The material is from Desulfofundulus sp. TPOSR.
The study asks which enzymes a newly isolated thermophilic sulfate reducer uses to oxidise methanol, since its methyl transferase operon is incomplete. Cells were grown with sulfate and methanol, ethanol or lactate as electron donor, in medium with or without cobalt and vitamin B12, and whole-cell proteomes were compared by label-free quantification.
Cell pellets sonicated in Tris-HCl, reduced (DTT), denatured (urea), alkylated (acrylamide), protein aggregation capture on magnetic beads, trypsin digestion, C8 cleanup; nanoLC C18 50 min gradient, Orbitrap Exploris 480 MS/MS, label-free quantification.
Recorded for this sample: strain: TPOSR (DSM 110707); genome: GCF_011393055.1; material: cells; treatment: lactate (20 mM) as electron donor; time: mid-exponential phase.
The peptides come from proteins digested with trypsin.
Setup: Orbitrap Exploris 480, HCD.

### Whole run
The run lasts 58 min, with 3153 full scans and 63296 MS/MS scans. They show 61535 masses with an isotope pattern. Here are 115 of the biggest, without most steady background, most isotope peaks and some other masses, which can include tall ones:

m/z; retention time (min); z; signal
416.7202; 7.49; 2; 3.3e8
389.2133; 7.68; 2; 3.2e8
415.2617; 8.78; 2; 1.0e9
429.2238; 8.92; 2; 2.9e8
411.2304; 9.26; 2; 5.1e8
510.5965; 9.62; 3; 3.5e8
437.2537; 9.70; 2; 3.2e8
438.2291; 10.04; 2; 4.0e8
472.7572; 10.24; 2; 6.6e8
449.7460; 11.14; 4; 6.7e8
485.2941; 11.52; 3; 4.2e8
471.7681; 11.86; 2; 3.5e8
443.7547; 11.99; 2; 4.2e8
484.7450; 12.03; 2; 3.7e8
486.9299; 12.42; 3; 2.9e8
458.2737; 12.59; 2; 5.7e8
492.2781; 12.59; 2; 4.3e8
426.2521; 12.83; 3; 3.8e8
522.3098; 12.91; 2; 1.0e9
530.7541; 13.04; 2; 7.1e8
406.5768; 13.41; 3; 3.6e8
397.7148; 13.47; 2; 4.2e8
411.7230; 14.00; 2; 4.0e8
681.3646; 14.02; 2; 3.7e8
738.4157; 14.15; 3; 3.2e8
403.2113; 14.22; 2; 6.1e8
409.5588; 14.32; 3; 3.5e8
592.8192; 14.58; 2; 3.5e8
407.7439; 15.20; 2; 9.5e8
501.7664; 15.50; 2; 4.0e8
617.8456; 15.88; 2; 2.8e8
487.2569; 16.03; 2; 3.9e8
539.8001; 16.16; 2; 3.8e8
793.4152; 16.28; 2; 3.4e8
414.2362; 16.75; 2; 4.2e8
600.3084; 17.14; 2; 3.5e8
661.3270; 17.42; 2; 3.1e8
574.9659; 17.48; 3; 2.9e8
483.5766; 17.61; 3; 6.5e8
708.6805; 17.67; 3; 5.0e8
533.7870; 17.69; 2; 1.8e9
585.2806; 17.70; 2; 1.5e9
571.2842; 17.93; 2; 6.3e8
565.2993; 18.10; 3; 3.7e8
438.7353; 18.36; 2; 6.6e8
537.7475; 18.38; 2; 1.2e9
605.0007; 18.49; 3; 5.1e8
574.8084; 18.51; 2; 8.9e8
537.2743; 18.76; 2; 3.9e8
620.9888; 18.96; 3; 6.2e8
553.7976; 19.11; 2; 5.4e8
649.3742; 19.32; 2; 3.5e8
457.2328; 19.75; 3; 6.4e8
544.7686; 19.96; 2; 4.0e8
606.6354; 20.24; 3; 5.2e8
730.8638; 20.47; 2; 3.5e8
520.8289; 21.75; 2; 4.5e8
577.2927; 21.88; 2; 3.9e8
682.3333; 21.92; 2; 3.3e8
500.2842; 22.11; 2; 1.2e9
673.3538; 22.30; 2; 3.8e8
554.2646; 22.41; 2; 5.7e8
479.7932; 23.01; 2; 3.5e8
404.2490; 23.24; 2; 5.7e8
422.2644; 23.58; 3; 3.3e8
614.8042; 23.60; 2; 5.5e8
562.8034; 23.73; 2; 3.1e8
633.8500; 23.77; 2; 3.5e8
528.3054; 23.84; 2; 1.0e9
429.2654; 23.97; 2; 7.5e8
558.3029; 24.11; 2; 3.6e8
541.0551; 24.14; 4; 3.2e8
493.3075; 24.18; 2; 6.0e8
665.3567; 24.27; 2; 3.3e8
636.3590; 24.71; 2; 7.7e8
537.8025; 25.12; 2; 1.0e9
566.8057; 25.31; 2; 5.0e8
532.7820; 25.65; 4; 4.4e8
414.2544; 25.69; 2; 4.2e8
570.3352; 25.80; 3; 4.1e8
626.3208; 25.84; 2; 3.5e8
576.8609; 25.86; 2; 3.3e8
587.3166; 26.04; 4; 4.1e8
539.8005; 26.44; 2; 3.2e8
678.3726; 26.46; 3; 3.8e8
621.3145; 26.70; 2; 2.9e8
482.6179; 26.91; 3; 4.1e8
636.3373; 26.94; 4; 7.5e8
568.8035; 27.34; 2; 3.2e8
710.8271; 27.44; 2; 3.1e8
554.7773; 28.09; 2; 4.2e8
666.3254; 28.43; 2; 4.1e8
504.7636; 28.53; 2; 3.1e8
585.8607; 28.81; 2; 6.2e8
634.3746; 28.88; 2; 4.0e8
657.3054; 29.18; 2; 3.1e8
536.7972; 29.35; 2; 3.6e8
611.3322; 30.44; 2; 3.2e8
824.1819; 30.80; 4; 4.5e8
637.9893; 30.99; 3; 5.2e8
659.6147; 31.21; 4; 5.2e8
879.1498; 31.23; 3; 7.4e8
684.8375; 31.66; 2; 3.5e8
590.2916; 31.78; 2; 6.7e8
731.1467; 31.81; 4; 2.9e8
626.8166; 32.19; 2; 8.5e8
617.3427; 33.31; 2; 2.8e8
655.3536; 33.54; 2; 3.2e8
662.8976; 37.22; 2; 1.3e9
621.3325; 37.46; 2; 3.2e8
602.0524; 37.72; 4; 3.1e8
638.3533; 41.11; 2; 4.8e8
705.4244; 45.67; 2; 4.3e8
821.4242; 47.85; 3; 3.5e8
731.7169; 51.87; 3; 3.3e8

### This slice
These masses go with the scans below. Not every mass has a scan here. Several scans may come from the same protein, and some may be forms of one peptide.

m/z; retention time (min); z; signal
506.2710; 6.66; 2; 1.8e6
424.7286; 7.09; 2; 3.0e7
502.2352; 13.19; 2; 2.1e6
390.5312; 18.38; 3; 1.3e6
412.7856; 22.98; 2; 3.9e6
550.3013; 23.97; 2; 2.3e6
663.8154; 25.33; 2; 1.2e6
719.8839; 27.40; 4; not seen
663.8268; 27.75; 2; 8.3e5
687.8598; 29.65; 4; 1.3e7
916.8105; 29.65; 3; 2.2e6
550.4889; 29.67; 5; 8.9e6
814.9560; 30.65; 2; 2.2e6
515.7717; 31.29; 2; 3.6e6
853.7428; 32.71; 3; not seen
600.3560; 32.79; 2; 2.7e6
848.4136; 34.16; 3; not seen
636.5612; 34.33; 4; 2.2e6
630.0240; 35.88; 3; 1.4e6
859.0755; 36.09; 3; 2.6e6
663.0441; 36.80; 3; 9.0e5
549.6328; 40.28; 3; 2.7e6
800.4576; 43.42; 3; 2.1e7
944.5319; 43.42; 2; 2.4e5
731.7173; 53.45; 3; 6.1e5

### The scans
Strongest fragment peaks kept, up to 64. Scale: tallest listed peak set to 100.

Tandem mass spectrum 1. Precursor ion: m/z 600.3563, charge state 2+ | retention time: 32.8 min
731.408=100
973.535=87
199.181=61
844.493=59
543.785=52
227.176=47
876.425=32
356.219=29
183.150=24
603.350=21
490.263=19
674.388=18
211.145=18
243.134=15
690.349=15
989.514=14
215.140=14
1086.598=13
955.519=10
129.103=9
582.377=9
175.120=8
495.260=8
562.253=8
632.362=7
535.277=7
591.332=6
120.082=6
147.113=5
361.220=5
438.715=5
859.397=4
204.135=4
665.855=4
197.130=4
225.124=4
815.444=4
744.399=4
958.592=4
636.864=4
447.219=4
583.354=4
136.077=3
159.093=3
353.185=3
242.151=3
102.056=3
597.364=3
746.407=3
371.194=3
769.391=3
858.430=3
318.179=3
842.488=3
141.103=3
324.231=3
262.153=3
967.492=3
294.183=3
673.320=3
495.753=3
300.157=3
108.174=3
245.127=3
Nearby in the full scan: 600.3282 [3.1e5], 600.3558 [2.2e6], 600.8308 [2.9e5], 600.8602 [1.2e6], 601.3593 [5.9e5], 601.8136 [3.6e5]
Rank 1: LLELGAIEVSR - 99%
From: Acetoin utilization protein AcuA (SAMN02745219_00276, A0A1M6B1N5, Desulfofundulus thermosubterraneus)
Interpreted peaks: 175.120 y1 | 262.153 y2 | 361.220 y3 | 490.263 y4 | 603.350 y5 | 674.388 y6 | 731.408 y7 | 844.493 y8 | 973.535 y9 | 227.176 b2 | 356.219 b3 | 597.364 b6 | 245.127 y2-17 | 955.519 y9-18 | 199.181 a2 | 215.140 internal LE-28 | 225.124 internal LE-18 | 242.151 internal LGA | 243.134 internal LE | 300.157 internal ELG | 371.194 internal ELGA | 102.056 E immonium

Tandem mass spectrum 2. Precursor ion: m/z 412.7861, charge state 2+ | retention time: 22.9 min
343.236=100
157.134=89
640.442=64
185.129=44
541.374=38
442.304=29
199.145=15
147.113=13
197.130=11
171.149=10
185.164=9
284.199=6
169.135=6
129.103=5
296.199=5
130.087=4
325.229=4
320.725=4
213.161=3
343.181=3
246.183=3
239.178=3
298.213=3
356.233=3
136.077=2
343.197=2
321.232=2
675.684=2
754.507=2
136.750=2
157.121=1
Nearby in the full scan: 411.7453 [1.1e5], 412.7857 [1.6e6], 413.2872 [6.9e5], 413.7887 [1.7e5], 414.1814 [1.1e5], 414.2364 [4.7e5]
Rank 1: LVAVVPVK - 95%
From: Glycosyl transferase family 2 (SAMN02745219_03238, A0A1M6LTH7, Desulfofundulus thermosubterraneus)
Interpreted peaks: 147.113 y1 | 246.183 y2 | 343.236 y3 | 442.304 y4 | 541.374 y5 | 213.161 b2 | 284.199 b3 | 129.103 y1-18 | 130.087 y1-17 | 185.164 a2 | 169.135 internal VP-28 | 171.149 internal VV-28 | 197.130 internal VP | 199.145 internal VV | 296.199 internal VVP

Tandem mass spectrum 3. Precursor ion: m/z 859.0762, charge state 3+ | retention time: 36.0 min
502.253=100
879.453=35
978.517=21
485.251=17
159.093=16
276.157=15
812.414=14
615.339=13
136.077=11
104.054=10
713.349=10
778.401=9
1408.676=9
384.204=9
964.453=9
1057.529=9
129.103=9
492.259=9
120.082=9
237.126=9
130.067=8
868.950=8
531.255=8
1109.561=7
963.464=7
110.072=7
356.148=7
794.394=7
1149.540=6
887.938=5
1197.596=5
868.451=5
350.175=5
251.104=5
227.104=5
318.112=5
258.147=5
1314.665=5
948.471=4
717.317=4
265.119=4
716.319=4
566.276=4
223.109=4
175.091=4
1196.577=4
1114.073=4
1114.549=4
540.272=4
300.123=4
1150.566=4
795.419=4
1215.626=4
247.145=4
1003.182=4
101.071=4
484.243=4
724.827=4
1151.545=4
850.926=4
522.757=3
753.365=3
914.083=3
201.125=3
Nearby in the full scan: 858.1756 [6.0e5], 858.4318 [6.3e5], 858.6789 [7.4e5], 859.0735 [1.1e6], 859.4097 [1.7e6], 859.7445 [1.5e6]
Rank 1: FVHTPM[+15.9949]VH[+15.9949]WPDSMVTYIPEEK - 25%; alternatively FVHTPM[+15.9949]VHW[+15.9949]PDSMVTYIPEEK - 25%; alternatively FVHTP[+15.9949]M[+15.9949]VHWPDSMVTYIPEEK - 10%; alternatively FVHTPMVHW[+15.9949]PDSM[+15.9949]VTYIPEEK - 10%
The site of the modification is ambiguous.
From: Flavorubredoxin (SAMN02745219_01640, A0A1M6G5M6, Desulfofundulus thermosubterraneus), if the peptide is right
Interpreted peaks for the first candidate: 276.157 y2 | 502.253 y4 | 615.339 y5 | 778.401 y6 | 879.453 y7 | 978.517 y8 | 1109.561 y9 | 1196.577 y10 | 1408.676 y12 | 247.145 b2 | 384.204 b3 | 485.251 b4 | 129.103 y1-18 | 258.147 y2-18 | 130.067 y2-17^2 | 484.243 y4-18 | 963.464 b8-18 | 1149.540 b9-18 | 724.827 b12-18^2 | 201.125 internal VT | 227.104 internal PE | 237.126 internal TY-28 | 265.119 internal TY | 300.123 internal PDS | 356.148 internal PEE | 104.054 M immonium | 110.072 H immonium | 120.082 F immonium | 136.077 Y immonium | 159.093 W immonium

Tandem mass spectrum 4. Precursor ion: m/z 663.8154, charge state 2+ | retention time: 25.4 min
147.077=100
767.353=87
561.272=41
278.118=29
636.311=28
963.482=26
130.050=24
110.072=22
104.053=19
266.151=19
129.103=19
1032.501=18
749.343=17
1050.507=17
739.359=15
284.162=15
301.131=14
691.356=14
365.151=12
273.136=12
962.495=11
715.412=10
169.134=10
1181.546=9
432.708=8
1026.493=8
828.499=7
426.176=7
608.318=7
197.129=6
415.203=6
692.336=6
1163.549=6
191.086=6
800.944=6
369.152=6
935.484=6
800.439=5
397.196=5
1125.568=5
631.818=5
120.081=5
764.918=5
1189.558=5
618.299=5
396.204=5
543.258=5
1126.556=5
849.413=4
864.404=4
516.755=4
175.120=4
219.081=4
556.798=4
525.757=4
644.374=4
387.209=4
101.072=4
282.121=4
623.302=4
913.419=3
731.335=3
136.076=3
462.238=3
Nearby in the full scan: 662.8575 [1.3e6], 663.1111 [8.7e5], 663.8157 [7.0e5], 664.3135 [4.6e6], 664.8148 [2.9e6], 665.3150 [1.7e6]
Rank 1: HYLFDEM[+15.9949]LSR - 99%
From: Flavorubredoxin (SAMN02745219_01640, A0A1M6G5M6, Desulfofundulus thermosubterraneus)
Interpreted peaks: 175.120 y1 | 913.419 y7 | 1026.493 y8 | 1189.558 y9 | 301.131 b2 | 849.413 y7-64 | 962.495 y8-64 | 1125.568 y9-64 | 396.204 b3-18 | 273.136 a2 | 631.818 prec-64^2 | 104.053 M immonium | 110.072 H immonium | 120.081 F immonium | 136.076 Y immonium

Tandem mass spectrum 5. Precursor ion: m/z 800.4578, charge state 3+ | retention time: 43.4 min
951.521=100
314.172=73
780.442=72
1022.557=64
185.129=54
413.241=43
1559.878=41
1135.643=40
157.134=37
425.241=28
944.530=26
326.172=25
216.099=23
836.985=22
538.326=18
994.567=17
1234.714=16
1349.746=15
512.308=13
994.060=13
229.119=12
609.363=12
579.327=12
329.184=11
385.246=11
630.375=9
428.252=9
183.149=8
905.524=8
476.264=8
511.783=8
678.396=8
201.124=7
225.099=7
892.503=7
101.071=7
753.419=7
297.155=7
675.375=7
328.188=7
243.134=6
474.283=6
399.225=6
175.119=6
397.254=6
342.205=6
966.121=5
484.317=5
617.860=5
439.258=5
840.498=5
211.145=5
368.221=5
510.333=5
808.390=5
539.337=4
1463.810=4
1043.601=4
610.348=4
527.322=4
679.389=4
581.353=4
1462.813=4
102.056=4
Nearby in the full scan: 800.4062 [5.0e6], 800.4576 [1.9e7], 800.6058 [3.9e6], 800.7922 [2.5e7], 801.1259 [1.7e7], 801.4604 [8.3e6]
Rank 1: unidentified

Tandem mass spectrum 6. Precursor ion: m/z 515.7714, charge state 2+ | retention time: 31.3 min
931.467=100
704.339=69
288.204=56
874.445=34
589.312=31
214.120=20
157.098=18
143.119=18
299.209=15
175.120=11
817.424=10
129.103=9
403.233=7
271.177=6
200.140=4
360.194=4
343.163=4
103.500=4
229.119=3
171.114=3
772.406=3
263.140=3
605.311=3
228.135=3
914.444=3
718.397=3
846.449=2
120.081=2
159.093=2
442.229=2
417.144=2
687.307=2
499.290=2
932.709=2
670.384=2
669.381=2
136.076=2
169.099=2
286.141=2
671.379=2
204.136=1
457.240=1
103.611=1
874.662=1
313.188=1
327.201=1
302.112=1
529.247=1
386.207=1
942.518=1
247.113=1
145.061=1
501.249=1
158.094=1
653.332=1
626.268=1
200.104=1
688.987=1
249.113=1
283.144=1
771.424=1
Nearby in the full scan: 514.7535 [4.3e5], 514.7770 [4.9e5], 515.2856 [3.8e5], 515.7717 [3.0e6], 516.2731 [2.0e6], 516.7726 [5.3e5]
Rank 1: VGGIDWDLR - 99%
From: Flavorubredoxin (SAMN02745219_01640, A0A1M6G5M6, Desulfofundulus thermosubterraneus)
Interpreted peaks: 175.120 y1 | 288.204 y2 | 403.233 y3 | 589.312 y4 | 704.339 y5 | 817.424 y6 | 874.445 y7 | 931.467 y8 | 157.098 b2 | 214.120 b3 | 327.201 b4 | 442.229 b5 | 158.094 y1-17 | 271.177 y2-17 | 386.207 y3-17 | 687.307 y5-17 | 914.444 y8-17 | 129.103 a2 | 299.209 a4 | 143.119 internal GI-28 | 171.114 internal GI | 228.135 internal GGI | 229.119 internal ID | 286.141 internal GID | 343.163 internal GGID | 417.144 internal DWD | 159.093 W immonium

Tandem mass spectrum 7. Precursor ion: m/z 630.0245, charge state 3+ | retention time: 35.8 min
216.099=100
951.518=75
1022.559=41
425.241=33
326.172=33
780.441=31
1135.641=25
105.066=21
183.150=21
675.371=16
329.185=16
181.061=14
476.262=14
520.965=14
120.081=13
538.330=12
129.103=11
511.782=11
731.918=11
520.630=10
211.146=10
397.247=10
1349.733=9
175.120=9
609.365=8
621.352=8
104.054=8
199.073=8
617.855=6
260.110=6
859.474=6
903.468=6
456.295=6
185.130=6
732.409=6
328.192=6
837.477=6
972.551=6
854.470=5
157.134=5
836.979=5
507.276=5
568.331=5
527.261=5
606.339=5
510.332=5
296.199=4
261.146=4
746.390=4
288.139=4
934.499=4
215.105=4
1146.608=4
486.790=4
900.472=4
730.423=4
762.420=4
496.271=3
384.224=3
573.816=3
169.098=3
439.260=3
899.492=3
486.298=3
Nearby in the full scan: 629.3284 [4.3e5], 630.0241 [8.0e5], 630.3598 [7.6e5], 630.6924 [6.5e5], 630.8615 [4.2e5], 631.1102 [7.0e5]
Rank 1: SQLPIDVIAPSHGVIWR - 99%
From: Flavorubredoxin (SAMN02745219_01640, A0A1M6G5M6, Desulfofundulus thermosubterraneus)
Interpreted peaks: 175.120 y1 | 384.224 y6^2 | 854.470 y7 | 951.518 y8 | 476.262 y8^2 | 1022.559 y9 | 511.782 y9^2 | 1135.641 y10 | 568.331 y10^2 | 617.855 y11^2 | 1349.733 y12 | 675.371 y12^2 | 731.918 y13^2 | 780.441 y14^2 | 520.630 y14^3 | 836.979 y15^2 | 216.099 b2 | 329.185 b3 | 934.499 y8-17 | 199.073 b2-17 | 157.134 internal IA-28 | 169.098 internal AP | 183.150 internal LP-28 | 185.130 internal IA | 211.146 internal LP | 215.105 internal DV | 326.172 internal PID | 425.241 internal PIDV | 609.365 internal PIDVIA | 520.965 y14^3 13C | 837.477 y15^2 13C

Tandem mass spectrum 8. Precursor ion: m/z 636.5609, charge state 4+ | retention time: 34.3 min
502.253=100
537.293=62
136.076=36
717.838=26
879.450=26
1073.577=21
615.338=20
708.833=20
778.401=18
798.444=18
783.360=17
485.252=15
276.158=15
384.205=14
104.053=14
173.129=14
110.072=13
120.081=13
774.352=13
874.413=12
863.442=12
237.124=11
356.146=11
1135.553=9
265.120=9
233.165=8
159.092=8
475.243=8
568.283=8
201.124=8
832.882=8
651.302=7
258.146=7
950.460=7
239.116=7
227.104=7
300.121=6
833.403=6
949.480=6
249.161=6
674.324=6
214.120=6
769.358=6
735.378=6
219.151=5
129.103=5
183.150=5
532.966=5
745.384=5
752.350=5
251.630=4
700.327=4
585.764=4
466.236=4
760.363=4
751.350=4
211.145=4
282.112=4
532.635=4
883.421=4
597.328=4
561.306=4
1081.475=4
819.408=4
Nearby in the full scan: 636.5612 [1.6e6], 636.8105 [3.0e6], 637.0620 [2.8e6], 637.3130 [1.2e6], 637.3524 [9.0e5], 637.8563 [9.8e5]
Rank 1: FVHTPMVHWPDSMVTYIPEEK - 99%
From: Flavorubredoxin (SAMN02745219_01640, A0A1M6G5M6, Desulfofundulus thermosubterraneus)
Interpreted peaks: 276.158 y2 | 502.253 y4 | 251.630 y4^2 | 615.338 y5 | 778.401 y6 | 879.450 y7 | 384.205 b3 | 485.252 b4 | 949.480 b8 | 475.243 b8^2 | 1135.553 b9 | 568.283 b9^2 | 674.324 b11^2 | 717.838 b12^2 | 783.360 b13^2 | 883.421 b15^2 | 129.103 y1-18 | 258.146 y2-18 | 597.328 y5-18 | 466.236 b8-18^2 | 708.833 b12-18^2 | 774.352 b13-18^2 | 874.413 b15-18^2 | 219.151 a2 | 173.129 internal VT-28 | 183.150 internal IP-28 | 201.124 internal VT | 211.145 internal IP | 227.104 internal PE | 237.124 internal TY-28 | 239.116 internal HT | 265.120 internal TY | 282.112 internal PDS-18 | 300.121 internal PDS | 356.146 internal PEE | 104.053 M immonium | 110.072 H immonium | 120.081 F immonium | 136.076 Y immonium | 159.092 W immonium

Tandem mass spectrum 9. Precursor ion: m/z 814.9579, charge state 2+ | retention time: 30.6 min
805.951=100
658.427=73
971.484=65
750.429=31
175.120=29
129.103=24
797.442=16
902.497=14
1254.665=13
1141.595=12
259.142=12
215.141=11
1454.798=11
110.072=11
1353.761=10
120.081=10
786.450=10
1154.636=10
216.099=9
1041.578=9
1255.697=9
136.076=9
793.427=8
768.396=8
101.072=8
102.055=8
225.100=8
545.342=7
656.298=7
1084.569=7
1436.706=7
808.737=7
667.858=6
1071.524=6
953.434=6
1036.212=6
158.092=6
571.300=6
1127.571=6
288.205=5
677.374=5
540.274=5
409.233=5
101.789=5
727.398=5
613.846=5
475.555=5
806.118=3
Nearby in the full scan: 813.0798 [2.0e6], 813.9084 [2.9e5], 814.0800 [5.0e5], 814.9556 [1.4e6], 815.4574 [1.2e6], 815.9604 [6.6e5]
Rank 1: no reliable match

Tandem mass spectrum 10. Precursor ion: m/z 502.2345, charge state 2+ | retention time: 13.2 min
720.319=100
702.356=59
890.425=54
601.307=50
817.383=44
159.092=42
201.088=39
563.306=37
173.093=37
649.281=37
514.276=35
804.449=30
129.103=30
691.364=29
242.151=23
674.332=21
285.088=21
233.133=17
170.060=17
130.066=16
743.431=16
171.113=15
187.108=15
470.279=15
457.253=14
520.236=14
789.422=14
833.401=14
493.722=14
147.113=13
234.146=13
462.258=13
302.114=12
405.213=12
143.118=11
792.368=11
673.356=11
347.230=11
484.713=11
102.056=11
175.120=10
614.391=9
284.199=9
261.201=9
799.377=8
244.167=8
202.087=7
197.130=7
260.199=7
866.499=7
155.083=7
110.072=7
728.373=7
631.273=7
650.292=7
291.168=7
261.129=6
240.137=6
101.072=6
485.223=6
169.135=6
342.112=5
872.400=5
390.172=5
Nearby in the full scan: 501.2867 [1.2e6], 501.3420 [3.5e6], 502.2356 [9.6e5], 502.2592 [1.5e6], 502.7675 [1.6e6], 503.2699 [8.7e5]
Rank 1: WDTSGGGPAR - 99%
From: Transcriptional regulator, PadR family (SAMN02745219_02394, A0A1M6IQ05, Desulfofundulus thermosubterraneus)
Interpreted peaks: 175.120 y1 | 457.253 y5 | 514.276 y6 | 601.307 y7 | 702.356 y8 | 817.383 y9 | 302.114 b2 | 799.377 y9-18 | 493.722 prec-17^2 | 159.092 W immonium
Apparently also in the isolation window: LGIAEDNSGK (2+), giving 147.113 y1 | 171.113 b2 | 284.199 b3 | 291.168 y3 | 405.213 y4 | 520.236 y5 | 649.281 y6 | 720.319 y7 | 833.401 y8 | 890.425 y9

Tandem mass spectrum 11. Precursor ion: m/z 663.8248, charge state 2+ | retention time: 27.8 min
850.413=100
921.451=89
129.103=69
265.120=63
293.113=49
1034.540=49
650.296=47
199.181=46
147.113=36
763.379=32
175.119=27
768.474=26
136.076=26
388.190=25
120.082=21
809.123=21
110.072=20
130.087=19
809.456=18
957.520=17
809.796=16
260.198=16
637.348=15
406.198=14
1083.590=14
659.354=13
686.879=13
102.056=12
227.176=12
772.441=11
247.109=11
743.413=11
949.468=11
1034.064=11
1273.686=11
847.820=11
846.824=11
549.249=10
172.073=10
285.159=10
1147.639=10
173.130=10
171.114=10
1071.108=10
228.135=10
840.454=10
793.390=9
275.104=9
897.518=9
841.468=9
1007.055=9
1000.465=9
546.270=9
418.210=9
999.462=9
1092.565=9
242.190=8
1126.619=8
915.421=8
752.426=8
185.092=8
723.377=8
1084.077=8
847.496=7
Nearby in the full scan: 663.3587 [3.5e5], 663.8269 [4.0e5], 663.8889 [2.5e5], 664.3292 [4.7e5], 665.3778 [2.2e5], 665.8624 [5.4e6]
Rank 1: EYLASLTMNER - 99%
From: Acetoin utilization protein AcuA (SAMN02745219_00276, A0A1M6B1N5, Desulfofundulus thermosubterraneus)
Interpreted peaks: 175.119 y1 | 418.210 y3 | 549.249 y4 | 650.296 y5 | 763.379 y6 | 850.413 y7 | 921.451 y8 | 1034.540 y9 | 293.113 b2 | 406.198 b3 | 275.104 b2-18 | 388.190 b3-18 | 659.354 b6-18 | 102.056 a1 | 265.120 a2 | 136.076 Y immonium

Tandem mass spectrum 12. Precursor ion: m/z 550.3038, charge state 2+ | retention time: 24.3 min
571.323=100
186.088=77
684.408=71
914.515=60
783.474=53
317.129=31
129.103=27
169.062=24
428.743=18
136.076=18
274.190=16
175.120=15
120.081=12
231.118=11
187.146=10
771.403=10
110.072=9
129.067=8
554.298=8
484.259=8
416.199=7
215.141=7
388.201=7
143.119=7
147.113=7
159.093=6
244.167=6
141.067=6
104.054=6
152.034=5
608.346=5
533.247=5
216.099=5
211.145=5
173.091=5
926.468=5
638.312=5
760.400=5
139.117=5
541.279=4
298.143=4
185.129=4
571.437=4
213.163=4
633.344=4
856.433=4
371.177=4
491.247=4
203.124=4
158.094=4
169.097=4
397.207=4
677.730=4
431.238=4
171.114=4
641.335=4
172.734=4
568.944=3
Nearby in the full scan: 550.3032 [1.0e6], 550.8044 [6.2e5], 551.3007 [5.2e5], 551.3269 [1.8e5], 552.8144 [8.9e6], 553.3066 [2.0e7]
Rank 1: GQMVLPAEVR - 99%
From: Looped-hinge helix DNA binding domain-containing protein, AbrB family (SAMN02745219_03539, A0A1M6MVY3, Desulfofundulus thermosubterraneus)
Interpreted peaks: 175.120 y1 | 274.190 y2 | 571.323 y5 | 684.408 y6 | 783.474 y7 | 914.515 y8 | 186.088 b2 | 317.129 b3 | 416.199 b4 | 554.298 y5-17 | 169.062 b2-17 | 158.094 a2 | 388.201 a4 | 169.097 internal PA | 203.124 internal MV-28 | 211.145 internal LP | 213.163 internal VL | 231.118 internal MV | 298.143 internal PAE | 397.207 internal PAEV | 104.054 M immonium

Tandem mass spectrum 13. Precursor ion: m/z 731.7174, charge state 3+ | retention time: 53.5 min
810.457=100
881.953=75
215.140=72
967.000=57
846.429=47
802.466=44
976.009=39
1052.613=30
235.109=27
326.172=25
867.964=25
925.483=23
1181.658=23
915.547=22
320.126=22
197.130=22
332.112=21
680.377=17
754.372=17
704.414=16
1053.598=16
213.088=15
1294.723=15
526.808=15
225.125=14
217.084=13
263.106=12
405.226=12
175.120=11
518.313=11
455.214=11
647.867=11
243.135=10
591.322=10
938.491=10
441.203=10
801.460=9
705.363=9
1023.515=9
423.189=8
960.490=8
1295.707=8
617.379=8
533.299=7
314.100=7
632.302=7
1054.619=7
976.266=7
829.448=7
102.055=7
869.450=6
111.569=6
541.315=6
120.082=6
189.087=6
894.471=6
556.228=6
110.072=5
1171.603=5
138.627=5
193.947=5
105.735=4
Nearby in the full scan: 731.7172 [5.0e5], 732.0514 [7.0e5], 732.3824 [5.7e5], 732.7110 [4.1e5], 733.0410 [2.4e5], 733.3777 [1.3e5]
Rank 1: ELTDDPDILEHIANVLMVR - 99%
From: Acetoin utilization protein AcuA (SAMN02745219_00696, A0A1M6CIT2, Desulfofundulus thermosubterraneus)
Interpreted peaks: 175.120 y1 | 405.226 y3 | 518.313 y4 | 617.379 y5 | 802.466 y7 | 915.547 y8 | 1052.613 y9 | 526.808 y9^2 | 1181.658 y10 | 591.322 y10^2 | 1294.723 y11 | 647.867 y11^2 | 704.414 y12^2 | 810.457 y14^2 | 867.964 y15^2 | 925.483 y16^2 | 976.009 y17^2 | 243.135 b2 | 960.490 b17^2 | 801.460 y14-18^2 | 967.000 y17-18^2 | 225.125 b2-18 | 326.172 b3-18 | 441.203 b4-18 | 556.228 b5-18 | 102.055 a1 | 215.140 a2 | 189.087 internal TD-28 | 213.088 internal DP | 217.084 internal TD | 314.100 internal TDD-18 | 332.112 internal TDD | 705.363 internal PDILEH | 110.072 H immonium
Apparently also in the isolation window: DIDKPFLMPIEDVFSITGR (3+), giving 680.377 y6 | 829.448 b7 | 894.471 y8 | 1023.515 y9

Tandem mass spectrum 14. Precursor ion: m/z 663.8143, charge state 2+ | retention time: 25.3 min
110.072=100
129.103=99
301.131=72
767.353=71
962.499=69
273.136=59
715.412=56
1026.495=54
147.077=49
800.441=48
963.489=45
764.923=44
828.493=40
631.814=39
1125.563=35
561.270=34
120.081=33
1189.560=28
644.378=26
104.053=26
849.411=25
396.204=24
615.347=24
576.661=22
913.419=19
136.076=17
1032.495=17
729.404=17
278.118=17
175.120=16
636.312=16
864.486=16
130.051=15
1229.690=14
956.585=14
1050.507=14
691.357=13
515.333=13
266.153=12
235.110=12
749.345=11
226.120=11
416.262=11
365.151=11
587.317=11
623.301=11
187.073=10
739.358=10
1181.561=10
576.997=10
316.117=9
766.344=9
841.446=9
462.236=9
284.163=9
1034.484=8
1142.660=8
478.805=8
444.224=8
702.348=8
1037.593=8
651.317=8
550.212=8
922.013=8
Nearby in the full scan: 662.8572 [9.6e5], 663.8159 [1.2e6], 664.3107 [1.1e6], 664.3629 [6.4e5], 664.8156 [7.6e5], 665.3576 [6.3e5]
The same precursor as scan 4 and at about the same time. Recurring here: scan 4's b2, y1, y7, y8 and y9.
Rank 1: HYLFDEM[+15.9949]LSR - 99%
From: Flavorubredoxin (SAMN02745219_01640, A0A1M6G5M6, Desulfofundulus thermosubterraneus)
Interpreted peaks: 175.120 y1 | 651.317 y5 | 766.344 y6 | 913.419 y7 | 1026.495 y8 | 1189.560 y9 | 301.131 b2 | 587.317 y5-64 | 702.348 y6-64 | 849.411 y7-64 | 962.499 y8-64 | 1125.563 y9-64 | 396.204 b3-18 | 273.136 a2 | 631.814 prec-64^2 | 104.053 M immonium | 110.072 H immonium | 120.081 F immonium | 136.076 Y immonium

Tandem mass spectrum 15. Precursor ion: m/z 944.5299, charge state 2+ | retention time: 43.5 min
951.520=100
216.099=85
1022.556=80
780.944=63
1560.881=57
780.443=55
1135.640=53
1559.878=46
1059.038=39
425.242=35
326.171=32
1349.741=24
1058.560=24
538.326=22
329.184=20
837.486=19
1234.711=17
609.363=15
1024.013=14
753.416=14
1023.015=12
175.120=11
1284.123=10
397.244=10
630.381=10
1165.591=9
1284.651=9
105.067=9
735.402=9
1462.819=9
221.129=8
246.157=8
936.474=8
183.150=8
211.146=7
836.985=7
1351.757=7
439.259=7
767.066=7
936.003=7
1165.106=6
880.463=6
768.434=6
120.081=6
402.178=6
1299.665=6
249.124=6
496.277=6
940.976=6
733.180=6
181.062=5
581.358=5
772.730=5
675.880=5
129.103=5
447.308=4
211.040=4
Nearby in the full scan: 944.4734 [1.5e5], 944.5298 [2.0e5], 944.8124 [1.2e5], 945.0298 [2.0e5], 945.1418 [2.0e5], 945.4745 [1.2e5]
The same neutral mass as scan 7, in a different charge state, but 8 min later. Recurring here: that scan's b3, y1, y8, y9, y10, y12, y14^2 and y15^2.
Rank 1: SQLPIDVIAPSHGVIWR - 99%
From: Flavorubredoxin (SAMN02745219_01640, A0A1M6G5M6, Desulfofundulus thermosubterraneus)
Interpreted peaks: 175.120 y1 | 630.381 y5 | 951.520 y8 | 1022.556 y9 | 1135.640 y10 | 1234.711 y11 | 1349.741 y12 | 1462.819 y13 | 1559.878 y14 | 780.443 y14^2 | 836.985 y15^2 | 216.099 b2 | 329.184 b3 | 753.416 b7 | 735.402 b7-18 | 183.150 internal LP-28 | 211.146 internal LP | 326.171 internal PID | 425.242 internal PIDV | 439.259 internal LPID | 538.326 internal PIDVI | 609.363 internal PIDVIA | 780.944 y14^2 13C | 1560.881 y14 13C

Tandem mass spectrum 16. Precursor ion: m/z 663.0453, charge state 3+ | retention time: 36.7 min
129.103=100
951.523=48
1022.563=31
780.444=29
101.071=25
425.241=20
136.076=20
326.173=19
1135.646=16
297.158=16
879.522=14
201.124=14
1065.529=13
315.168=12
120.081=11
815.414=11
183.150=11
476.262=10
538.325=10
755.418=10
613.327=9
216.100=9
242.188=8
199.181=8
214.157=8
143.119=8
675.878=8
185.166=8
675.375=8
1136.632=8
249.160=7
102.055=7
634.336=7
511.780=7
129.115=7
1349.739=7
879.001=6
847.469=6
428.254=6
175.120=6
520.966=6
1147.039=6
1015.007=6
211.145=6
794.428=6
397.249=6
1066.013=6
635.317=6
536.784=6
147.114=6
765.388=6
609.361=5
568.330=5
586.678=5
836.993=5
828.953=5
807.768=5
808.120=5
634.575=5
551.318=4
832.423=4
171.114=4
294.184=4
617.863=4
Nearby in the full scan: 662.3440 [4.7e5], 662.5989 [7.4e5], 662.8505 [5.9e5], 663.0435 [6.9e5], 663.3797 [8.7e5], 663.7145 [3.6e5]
Compared with scan 7, the neutral mass is about 99.06 Da heavier. Recurring here: that scan's y9^2, y10, y10^2, y11^2, y12, y12^2, y14^2 and y15^2. Moved by the same mass: that scan's b2 to 315.168 (b3 here), b3 to 428.254 (b4 here).
Rank 1: VSQLPIDVIAPSHGVIWR - 90%
From: Flavorubredoxin (SAMN02745219_01640, A0A1M6G5M6, Desulfofundulus thermosubterraneus)
Interpreted peaks: 175.120 y1 | 951.523 y8 | 476.262 y8^2 | 1022.563 y9 | 511.780 y9^2 | 1135.646 y10 | 568.330 y10^2 | 617.863 y11^2 | 1349.739 y12 | 675.375 y12^2 | 780.444 y14^2 | 836.993 y15^2 | 315.168 b3 | 428.254 b4 | 297.158 b3-18 | 326.173 internal PID | 425.241 internal PIDV | 538.325 internal PIDVI | 609.361 internal PIDVIA | 101.071 Q immonium | 129.115 R immonium | 675.878 y12^2 13C

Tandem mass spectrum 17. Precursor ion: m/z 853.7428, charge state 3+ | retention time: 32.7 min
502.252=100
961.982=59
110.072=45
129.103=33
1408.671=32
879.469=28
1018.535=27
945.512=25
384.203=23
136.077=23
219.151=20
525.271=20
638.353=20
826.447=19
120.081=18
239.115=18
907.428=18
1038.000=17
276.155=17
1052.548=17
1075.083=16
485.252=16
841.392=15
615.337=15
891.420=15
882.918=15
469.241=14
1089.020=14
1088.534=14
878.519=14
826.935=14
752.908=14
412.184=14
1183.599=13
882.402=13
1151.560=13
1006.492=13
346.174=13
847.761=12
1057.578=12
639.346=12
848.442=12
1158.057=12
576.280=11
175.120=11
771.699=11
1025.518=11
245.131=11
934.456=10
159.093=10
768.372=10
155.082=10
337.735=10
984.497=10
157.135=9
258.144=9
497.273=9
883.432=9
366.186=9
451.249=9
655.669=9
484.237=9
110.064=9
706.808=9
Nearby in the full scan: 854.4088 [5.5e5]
Relative to scan 8, the neutral mass is about 15.99 Da heavier. Recurring here: scan 8's b3, b4, y2, y4 and y5. Shifted by that mass, divided by the ion's charge: that scan's b9 to 1151.560, b9^2 to 576.280, b15^2 to 891.420.
Rank 1: FVHTPM[+15.9949]VHWPDSMVTYIPEEK - 90%
From: Flavorubredoxin (SAMN02745219_01640, A0A1M6G5M6, Desulfofundulus thermosubterraneus)
Interpreted peaks: 276.155 y2 | 502.252 y4 | 615.337 y5 | 1408.671 y12 | 1038.000 y17^2 | 771.699 y19^3 | 384.203 b3 | 485.252 b4 | 1151.560 b9 | 576.280 b9^2 | 891.420 b15^2 | 129.103 y1-18 | 258.144 y2-18 | 484.237 y4-18 | 907.428 y15-17^2 | 882.402 b15-18^2 | 219.151 a2 | 110.072 H immonium | 120.081 F immonium | 136.077 Y immonium | 159.093 W immonium

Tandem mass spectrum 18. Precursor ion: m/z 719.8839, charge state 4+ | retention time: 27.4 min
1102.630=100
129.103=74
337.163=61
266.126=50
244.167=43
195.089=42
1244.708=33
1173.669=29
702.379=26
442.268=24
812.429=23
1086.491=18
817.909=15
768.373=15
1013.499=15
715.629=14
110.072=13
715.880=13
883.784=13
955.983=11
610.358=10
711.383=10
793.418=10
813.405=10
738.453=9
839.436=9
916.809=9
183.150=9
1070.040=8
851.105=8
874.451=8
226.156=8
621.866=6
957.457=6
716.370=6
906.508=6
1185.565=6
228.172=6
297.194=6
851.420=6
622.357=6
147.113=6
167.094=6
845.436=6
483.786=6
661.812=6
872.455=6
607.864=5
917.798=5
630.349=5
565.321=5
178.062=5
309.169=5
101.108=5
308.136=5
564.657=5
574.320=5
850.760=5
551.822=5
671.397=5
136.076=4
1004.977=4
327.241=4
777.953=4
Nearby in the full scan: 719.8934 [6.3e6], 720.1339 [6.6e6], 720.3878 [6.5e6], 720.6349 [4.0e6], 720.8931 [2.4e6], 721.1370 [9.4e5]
Rank 1: KVVDPAKIDYLVVNHVEMDHSGSVPK - 99%
From: Flavorubredoxin (SAMN02745219_01640, A0A1M6G5M6, Desulfofundulus thermosubterraneus)
Interpreted peaks: 147.113 y1 | 244.167 y2 | 574.320 y6 | 711.383 y7 | 957.457 y9 | 1086.491 y10 | 1185.565 y11 | 661.812 y12^2 | 768.373 y14^2 | 817.909 y15^2 | 874.451 y16^2 | 955.983 y17^2 | 1013.499 y18^2 | 1070.040 y19^2 | 812.429 y22^3 | 850.760 y23^3 | 883.784 y24^3 | 916.809 y25^3 | 228.172 b2 | 327.241 b3 | 442.268 b4 | 610.358 b6 | 738.453 b7 | 483.786 b9^2 | 565.321 b10^2 | 621.866 b11^2 | 671.397 b12^2 | 777.953 b14^2 | 564.657 b15^3 | 845.436 b23^3 | 129.103 y1-18 | 226.156 y2-18 | 1004.977 y18-17^2 | 101.108 a1 | 715.629 prec-17^4 | 297.194 internal PAK | 110.072 H immonium | 136.076 Y immonium | 715.880 prec-17^4 13C
Apparently also in the isolation window: GHAAPVLYAALAER (2+), giving 195.089 b2 | 266.126 b3 | 337.163 b4 | 906.508 y8 | 1102.630 y10 | 1173.669 y11 | 1244.708 y12

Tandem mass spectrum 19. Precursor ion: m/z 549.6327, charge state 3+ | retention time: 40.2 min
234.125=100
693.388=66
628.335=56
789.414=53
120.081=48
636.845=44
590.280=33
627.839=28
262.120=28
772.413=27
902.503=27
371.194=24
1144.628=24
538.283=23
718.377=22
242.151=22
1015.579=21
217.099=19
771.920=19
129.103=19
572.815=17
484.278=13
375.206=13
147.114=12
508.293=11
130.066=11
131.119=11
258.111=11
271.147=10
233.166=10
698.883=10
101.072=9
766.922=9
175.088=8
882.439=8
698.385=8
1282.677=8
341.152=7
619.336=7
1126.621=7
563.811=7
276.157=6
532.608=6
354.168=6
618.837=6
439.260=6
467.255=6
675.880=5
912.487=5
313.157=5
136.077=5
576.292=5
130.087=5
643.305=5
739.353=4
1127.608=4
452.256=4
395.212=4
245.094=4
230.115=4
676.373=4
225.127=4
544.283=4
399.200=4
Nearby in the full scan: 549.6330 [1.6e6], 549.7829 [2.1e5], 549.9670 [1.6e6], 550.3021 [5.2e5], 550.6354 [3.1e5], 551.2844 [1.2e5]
Rank 1: NFLQELIAKGEQEK - 99%
From: Polyhydroxyalkanoate synthesis regulator phasin (SAMN02745219_00987, A0A1M6DNP5, Desulfofundulus thermosubterraneus)
Interpreted peaks: 147.114 y1 | 276.157 y2 | 590.280 y5 | 718.377 y6 | 789.414 y7 | 395.212 y7^2 | 902.503 y8 | 1015.579 y9 | 508.293 y9^2 | 1144.628 y10 | 572.815 y10^2 | 636.845 y11^2 | 693.388 y12^2 | 766.922 y13^2 | 262.120 b2 | 375.206 b3 | 129.103 y1-18 | 130.087 y1-17 | 130.066 y2-17^2 | 1126.621 y10-18 | 1127.608 y10-17 | 563.811 y10-18^2 | 627.839 y11-18^2 | 628.335 y11-17^2 | 245.094 b2-17 | 912.487 b8-17 | 234.125 a2 | 230.115 internal QE-28 | 242.151 internal LQ | 258.111 internal QE | 371.194 internal LQE | 484.278 internal LQEL | 101.072 Q immonium | 120.081 F immonium

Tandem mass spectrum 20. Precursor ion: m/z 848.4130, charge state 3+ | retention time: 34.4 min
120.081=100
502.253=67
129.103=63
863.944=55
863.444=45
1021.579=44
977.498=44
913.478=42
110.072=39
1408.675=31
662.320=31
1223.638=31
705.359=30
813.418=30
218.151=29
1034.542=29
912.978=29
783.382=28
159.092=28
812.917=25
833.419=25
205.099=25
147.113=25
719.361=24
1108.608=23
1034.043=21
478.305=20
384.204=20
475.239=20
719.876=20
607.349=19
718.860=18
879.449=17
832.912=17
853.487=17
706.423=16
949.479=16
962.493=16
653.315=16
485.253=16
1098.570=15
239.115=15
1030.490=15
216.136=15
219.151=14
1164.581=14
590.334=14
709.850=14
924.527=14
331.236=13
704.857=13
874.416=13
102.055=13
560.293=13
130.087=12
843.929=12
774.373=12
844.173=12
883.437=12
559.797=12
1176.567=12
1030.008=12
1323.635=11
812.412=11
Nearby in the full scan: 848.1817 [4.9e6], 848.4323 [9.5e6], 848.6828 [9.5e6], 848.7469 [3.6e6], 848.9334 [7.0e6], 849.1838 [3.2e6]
Same neutral mass as scan 8, in a different charge state and at about the same time. Recurring here: scan 8's b3, b4, b8, b8^2, y4 and y7.
Rank 1: FVHTPMVHWPDSMVTYIPEEK - 90%
From: Flavorubredoxin (SAMN02745219_01640, A0A1M6G5M6, Desulfofundulus thermosubterraneus)
Interpreted peaks: 147.113 y1 | 502.253 y4 | 879.449 y7 | 1408.675 y12 | 384.204 b3 | 485.253 b4 | 812.412 b7 | 949.479 b8 | 475.239 b8^2 | 129.103 y1-18 | 130.087 y1-17 | 874.416 b15-18^2 | 219.151 a2 | 102.055 E immonium | 110.072 H immonium | 120.081 F immonium | 159.092 W immonium

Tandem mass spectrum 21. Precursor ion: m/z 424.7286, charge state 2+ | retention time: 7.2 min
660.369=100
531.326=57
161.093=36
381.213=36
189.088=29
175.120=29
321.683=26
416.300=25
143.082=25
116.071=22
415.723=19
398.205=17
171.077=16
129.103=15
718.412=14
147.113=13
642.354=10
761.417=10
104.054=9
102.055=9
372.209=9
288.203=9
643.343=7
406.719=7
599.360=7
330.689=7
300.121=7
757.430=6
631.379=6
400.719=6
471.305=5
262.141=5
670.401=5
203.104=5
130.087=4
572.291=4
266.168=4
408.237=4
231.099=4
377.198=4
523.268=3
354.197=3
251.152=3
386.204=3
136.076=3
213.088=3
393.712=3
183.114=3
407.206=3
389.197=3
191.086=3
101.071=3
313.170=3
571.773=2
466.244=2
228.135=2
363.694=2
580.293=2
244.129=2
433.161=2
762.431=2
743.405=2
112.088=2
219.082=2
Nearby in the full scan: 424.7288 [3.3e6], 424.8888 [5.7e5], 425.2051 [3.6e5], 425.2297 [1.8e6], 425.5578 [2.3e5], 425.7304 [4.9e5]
Rank 1: STEDKIR - 99%
From: Quinolinate synthase (nadA, A0A1M6DZT5, Desulfofundulus thermosubterraneus)
Interpreted peaks: 175.120 y1 | 288.203 y2 | 416.300 y3 | 531.326 y4 | 266.168 y4^2 | 660.369 y5 | 330.689 y5^2 | 761.417 y6 | 381.213 y6^2 | 189.088 b2 | 433.161 b4 | 642.354 y5-18 | 643.343 y5-17 | 321.683 y5-18^2 | 743.405 y6-18 | 372.209 y6-18^2 | 171.077 b2-18 | 300.121 b3-18 | 161.093 a2 | 415.723 prec-18^2 | 203.104 internal TE-28 | 213.088 internal TE-18 | 231.099 internal TE | 244.129 internal DK | 102.055 E immonium | 112.088 R-17 immonium

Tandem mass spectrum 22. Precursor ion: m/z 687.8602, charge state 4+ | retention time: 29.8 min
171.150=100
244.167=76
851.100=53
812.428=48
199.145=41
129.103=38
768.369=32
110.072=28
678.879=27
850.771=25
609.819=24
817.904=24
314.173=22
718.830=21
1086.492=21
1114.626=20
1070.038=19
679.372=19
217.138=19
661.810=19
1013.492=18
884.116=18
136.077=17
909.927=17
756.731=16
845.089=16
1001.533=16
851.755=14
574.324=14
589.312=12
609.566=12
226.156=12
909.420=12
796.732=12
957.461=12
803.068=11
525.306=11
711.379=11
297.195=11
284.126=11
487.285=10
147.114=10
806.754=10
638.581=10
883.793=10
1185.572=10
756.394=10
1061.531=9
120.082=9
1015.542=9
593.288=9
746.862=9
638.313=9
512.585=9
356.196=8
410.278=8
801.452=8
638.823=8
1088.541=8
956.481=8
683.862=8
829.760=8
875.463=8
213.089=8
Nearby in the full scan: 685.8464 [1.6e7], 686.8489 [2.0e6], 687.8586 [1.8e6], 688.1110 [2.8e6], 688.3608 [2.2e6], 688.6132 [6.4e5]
Relative to scan 18, this peptide measures about 128.09 Da lighter. The peaks in common include scan 18's y12^2, y14^2, y15^2, y18^2, y19^2, y22^3, y23^3 and y24^3. Shifted by that mass: that scan's b3 to 199.145 (b2 here), b4 to 314.173 (b3 here).
Rank 1: VVDPAKIDYLVVNHVEMDHSGSVPK - 99%
From: Flavorubredoxin (SAMN02745219_01640, A0A1M6G5M6, Desulfofundulus thermosubterraneus)
Interpreted peaks: 147.114 y1 | 244.167 y2 | 487.285 y5 | 574.324 y6 | 711.379 y7 | 356.196 y7^2 | 957.461 y9 | 1086.492 y10 | 1185.572 y11 | 593.288 y11^2 | 661.810 y12^2 | 718.830 y13^2 | 768.369 y14^2 | 512.585 y14^3 | 817.904 y15^2 | 1013.492 y18^2 | 1070.038 y19^2 | 756.394 y20^3 | 812.428 y22^3 | 609.566 y22^4 | 850.771 y23^3 | 883.793 y24^3 | 199.145 b2 | 314.173 b3 | 1001.533 b9 | 1114.626 b10 | 129.103 y1-18 | 226.156 y2-18 | 1061.531 y19-17^2 | 171.150 a2 | 213.089 internal DP | 284.126 internal DPA | 297.195 internal PAK | 410.278 internal PAKI | 525.306 internal PAKID | 110.072 H immonium | 136.077 Y immonium | 609.819 y22^4 13C | 756.731 y20^3 13C | 851.100 y23^3 13C

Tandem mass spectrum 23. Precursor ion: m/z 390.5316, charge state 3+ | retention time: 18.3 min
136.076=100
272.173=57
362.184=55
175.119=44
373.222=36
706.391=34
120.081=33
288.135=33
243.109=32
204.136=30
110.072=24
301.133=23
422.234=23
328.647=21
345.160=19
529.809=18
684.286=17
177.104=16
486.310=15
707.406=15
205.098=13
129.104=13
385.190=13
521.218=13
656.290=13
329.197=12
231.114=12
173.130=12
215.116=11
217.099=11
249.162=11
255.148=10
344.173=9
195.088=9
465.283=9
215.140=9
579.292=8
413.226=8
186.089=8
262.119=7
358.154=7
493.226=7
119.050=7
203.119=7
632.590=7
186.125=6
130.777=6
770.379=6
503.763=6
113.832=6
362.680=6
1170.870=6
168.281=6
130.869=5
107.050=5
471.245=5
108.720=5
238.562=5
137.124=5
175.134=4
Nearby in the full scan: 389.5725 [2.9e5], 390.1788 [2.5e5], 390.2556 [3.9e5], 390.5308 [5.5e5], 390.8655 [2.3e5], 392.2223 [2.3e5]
Rank 1: YFH[+15.9949]GYLTPR - 55%
From: Flavorubredoxin (SAMN02745219_01640, A0A1M6G5M6, Desulfofundulus thermosubterraneus), if the peptide is right
Interpreted peaks: 175.119 y1 | 272.173 y2 | 373.222 y3 | 486.310 y4 | 706.391 y6 | 503.763 y8^2 | 521.218 b4 | 684.286 b5 | 255.148 y2-17 | 493.226 a4 | 656.290 a5 | 358.154 internal FH[+15.9949]G | 110.072 H immonium | 120.081 F immonium | 136.076 Y immonium

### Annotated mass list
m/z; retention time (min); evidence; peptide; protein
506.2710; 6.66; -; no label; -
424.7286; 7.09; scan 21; STEDKIR; nadA
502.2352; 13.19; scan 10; WDTSGGGPAR; Transcriptional regulator, PadR family (A0A1M6IQ05)
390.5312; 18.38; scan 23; YFH[+15.9949]GYLTPR (uncertain); Flavorubredoxin (A0A1M6G5M6), if the peptide is right
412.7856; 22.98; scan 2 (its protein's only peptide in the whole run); LVAVVPVK; Glycosyl transferase family 2 (A0A1M6LTH7) (rests on one peptide)
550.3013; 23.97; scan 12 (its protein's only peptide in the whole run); GQMVLPAEVR; Looped-hinge helix DNA binding domain-containing protein, AbrB family (A0A1M6MVY3) (rests on one peptide)
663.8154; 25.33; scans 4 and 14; HYLFDEM[+15.9949]LSR; Flavorubredoxin (A0A1M6G5M6)
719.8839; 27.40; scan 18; KVVDPAKIDYLVVNHVEMDHSGSVPK; Flavorubredoxin (A0A1M6G5M6)
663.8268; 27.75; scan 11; EYLASLTMNER; Acetoin utilization protein AcuA (A0A1M6B1N5)
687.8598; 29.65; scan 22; VVDPAKIDYLVVNHVEMDHSGSVPK; Flavorubredoxin (A0A1M6G5M6)
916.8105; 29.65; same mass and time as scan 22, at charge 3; VVDPAKIDYLVVNHVEMDHSGSVPK; Flavorubredoxin (A0A1M6G5M6)
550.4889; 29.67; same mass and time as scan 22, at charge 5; VVDPAKIDYLVVNHVEMDHSGSVPK; Flavorubredoxin (A0A1M6G5M6)
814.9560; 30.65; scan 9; no label; -
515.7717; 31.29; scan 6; VGGIDWDLR; Flavorubredoxin (A0A1M6G5M6)
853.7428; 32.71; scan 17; FVHTPM[+15.9949]VHWPDSMVTYIPEEK; Flavorubredoxin (A0A1M6G5M6)
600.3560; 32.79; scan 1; LLELGAIEVSR; Acetoin utilization protein AcuA (A0A1M6B1N5)
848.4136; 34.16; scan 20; FVHTPMVHWPDSMVTYIPEEK; Flavorubredoxin (A0A1M6G5M6)
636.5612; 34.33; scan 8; FVHTPMVHWPDSMVTYIPEEK; Flavorubredoxin (A0A1M6G5M6)
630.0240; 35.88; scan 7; SQLPIDVIAPSHGVIWR; Flavorubredoxin (A0A1M6G5M6)
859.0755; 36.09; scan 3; FVHTPM[+15.9949]VH[+15.9949]WPDSMVTYIPEEK (only a guess); Flavorubredoxin (A0A1M6G5M6), if the peptide is right
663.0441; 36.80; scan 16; VSQLPIDVIAPSHGVIWR; Flavorubredoxin (A0A1M6G5M6)
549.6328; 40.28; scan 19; NFLQELIAKGEQEK; Polyhydroxyalkanoate synthesis regulator phasin (A0A1M6DNP5)
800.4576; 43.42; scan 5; no label; -
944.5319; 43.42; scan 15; SQLPIDVIAPSHGVIWR; Flavorubredoxin (A0A1M6G5M6)
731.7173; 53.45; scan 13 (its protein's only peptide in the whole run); ELTDDPDILEHIANVLMVR; Acetoin utilization protein AcuA (A0A1M6CIT2) (rests on one peptide)

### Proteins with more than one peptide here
- Scans 1 and 11: 2 peptides of Acetoin utilization protein AcuA (SAMN02745219_00276, A0A1M6B1N5, Desulfofundulus thermosubterraneus). These scans cover residues 30-40 and 95-105 of its 210 residues.
- Scans 4, 6, 7, 8, 14, 15, 16, 17, 18, 20 and 22: 7 peptides of Flavorubredoxin (SAMN02745219_01640, A0A1M6G5M6, Desulfofundulus thermosubterraneus). These scans cover residues 13-21, 52-61, 64-89, 137-157 and 210-227 of its 390 residues. Scans 3 and 23 may belong here too.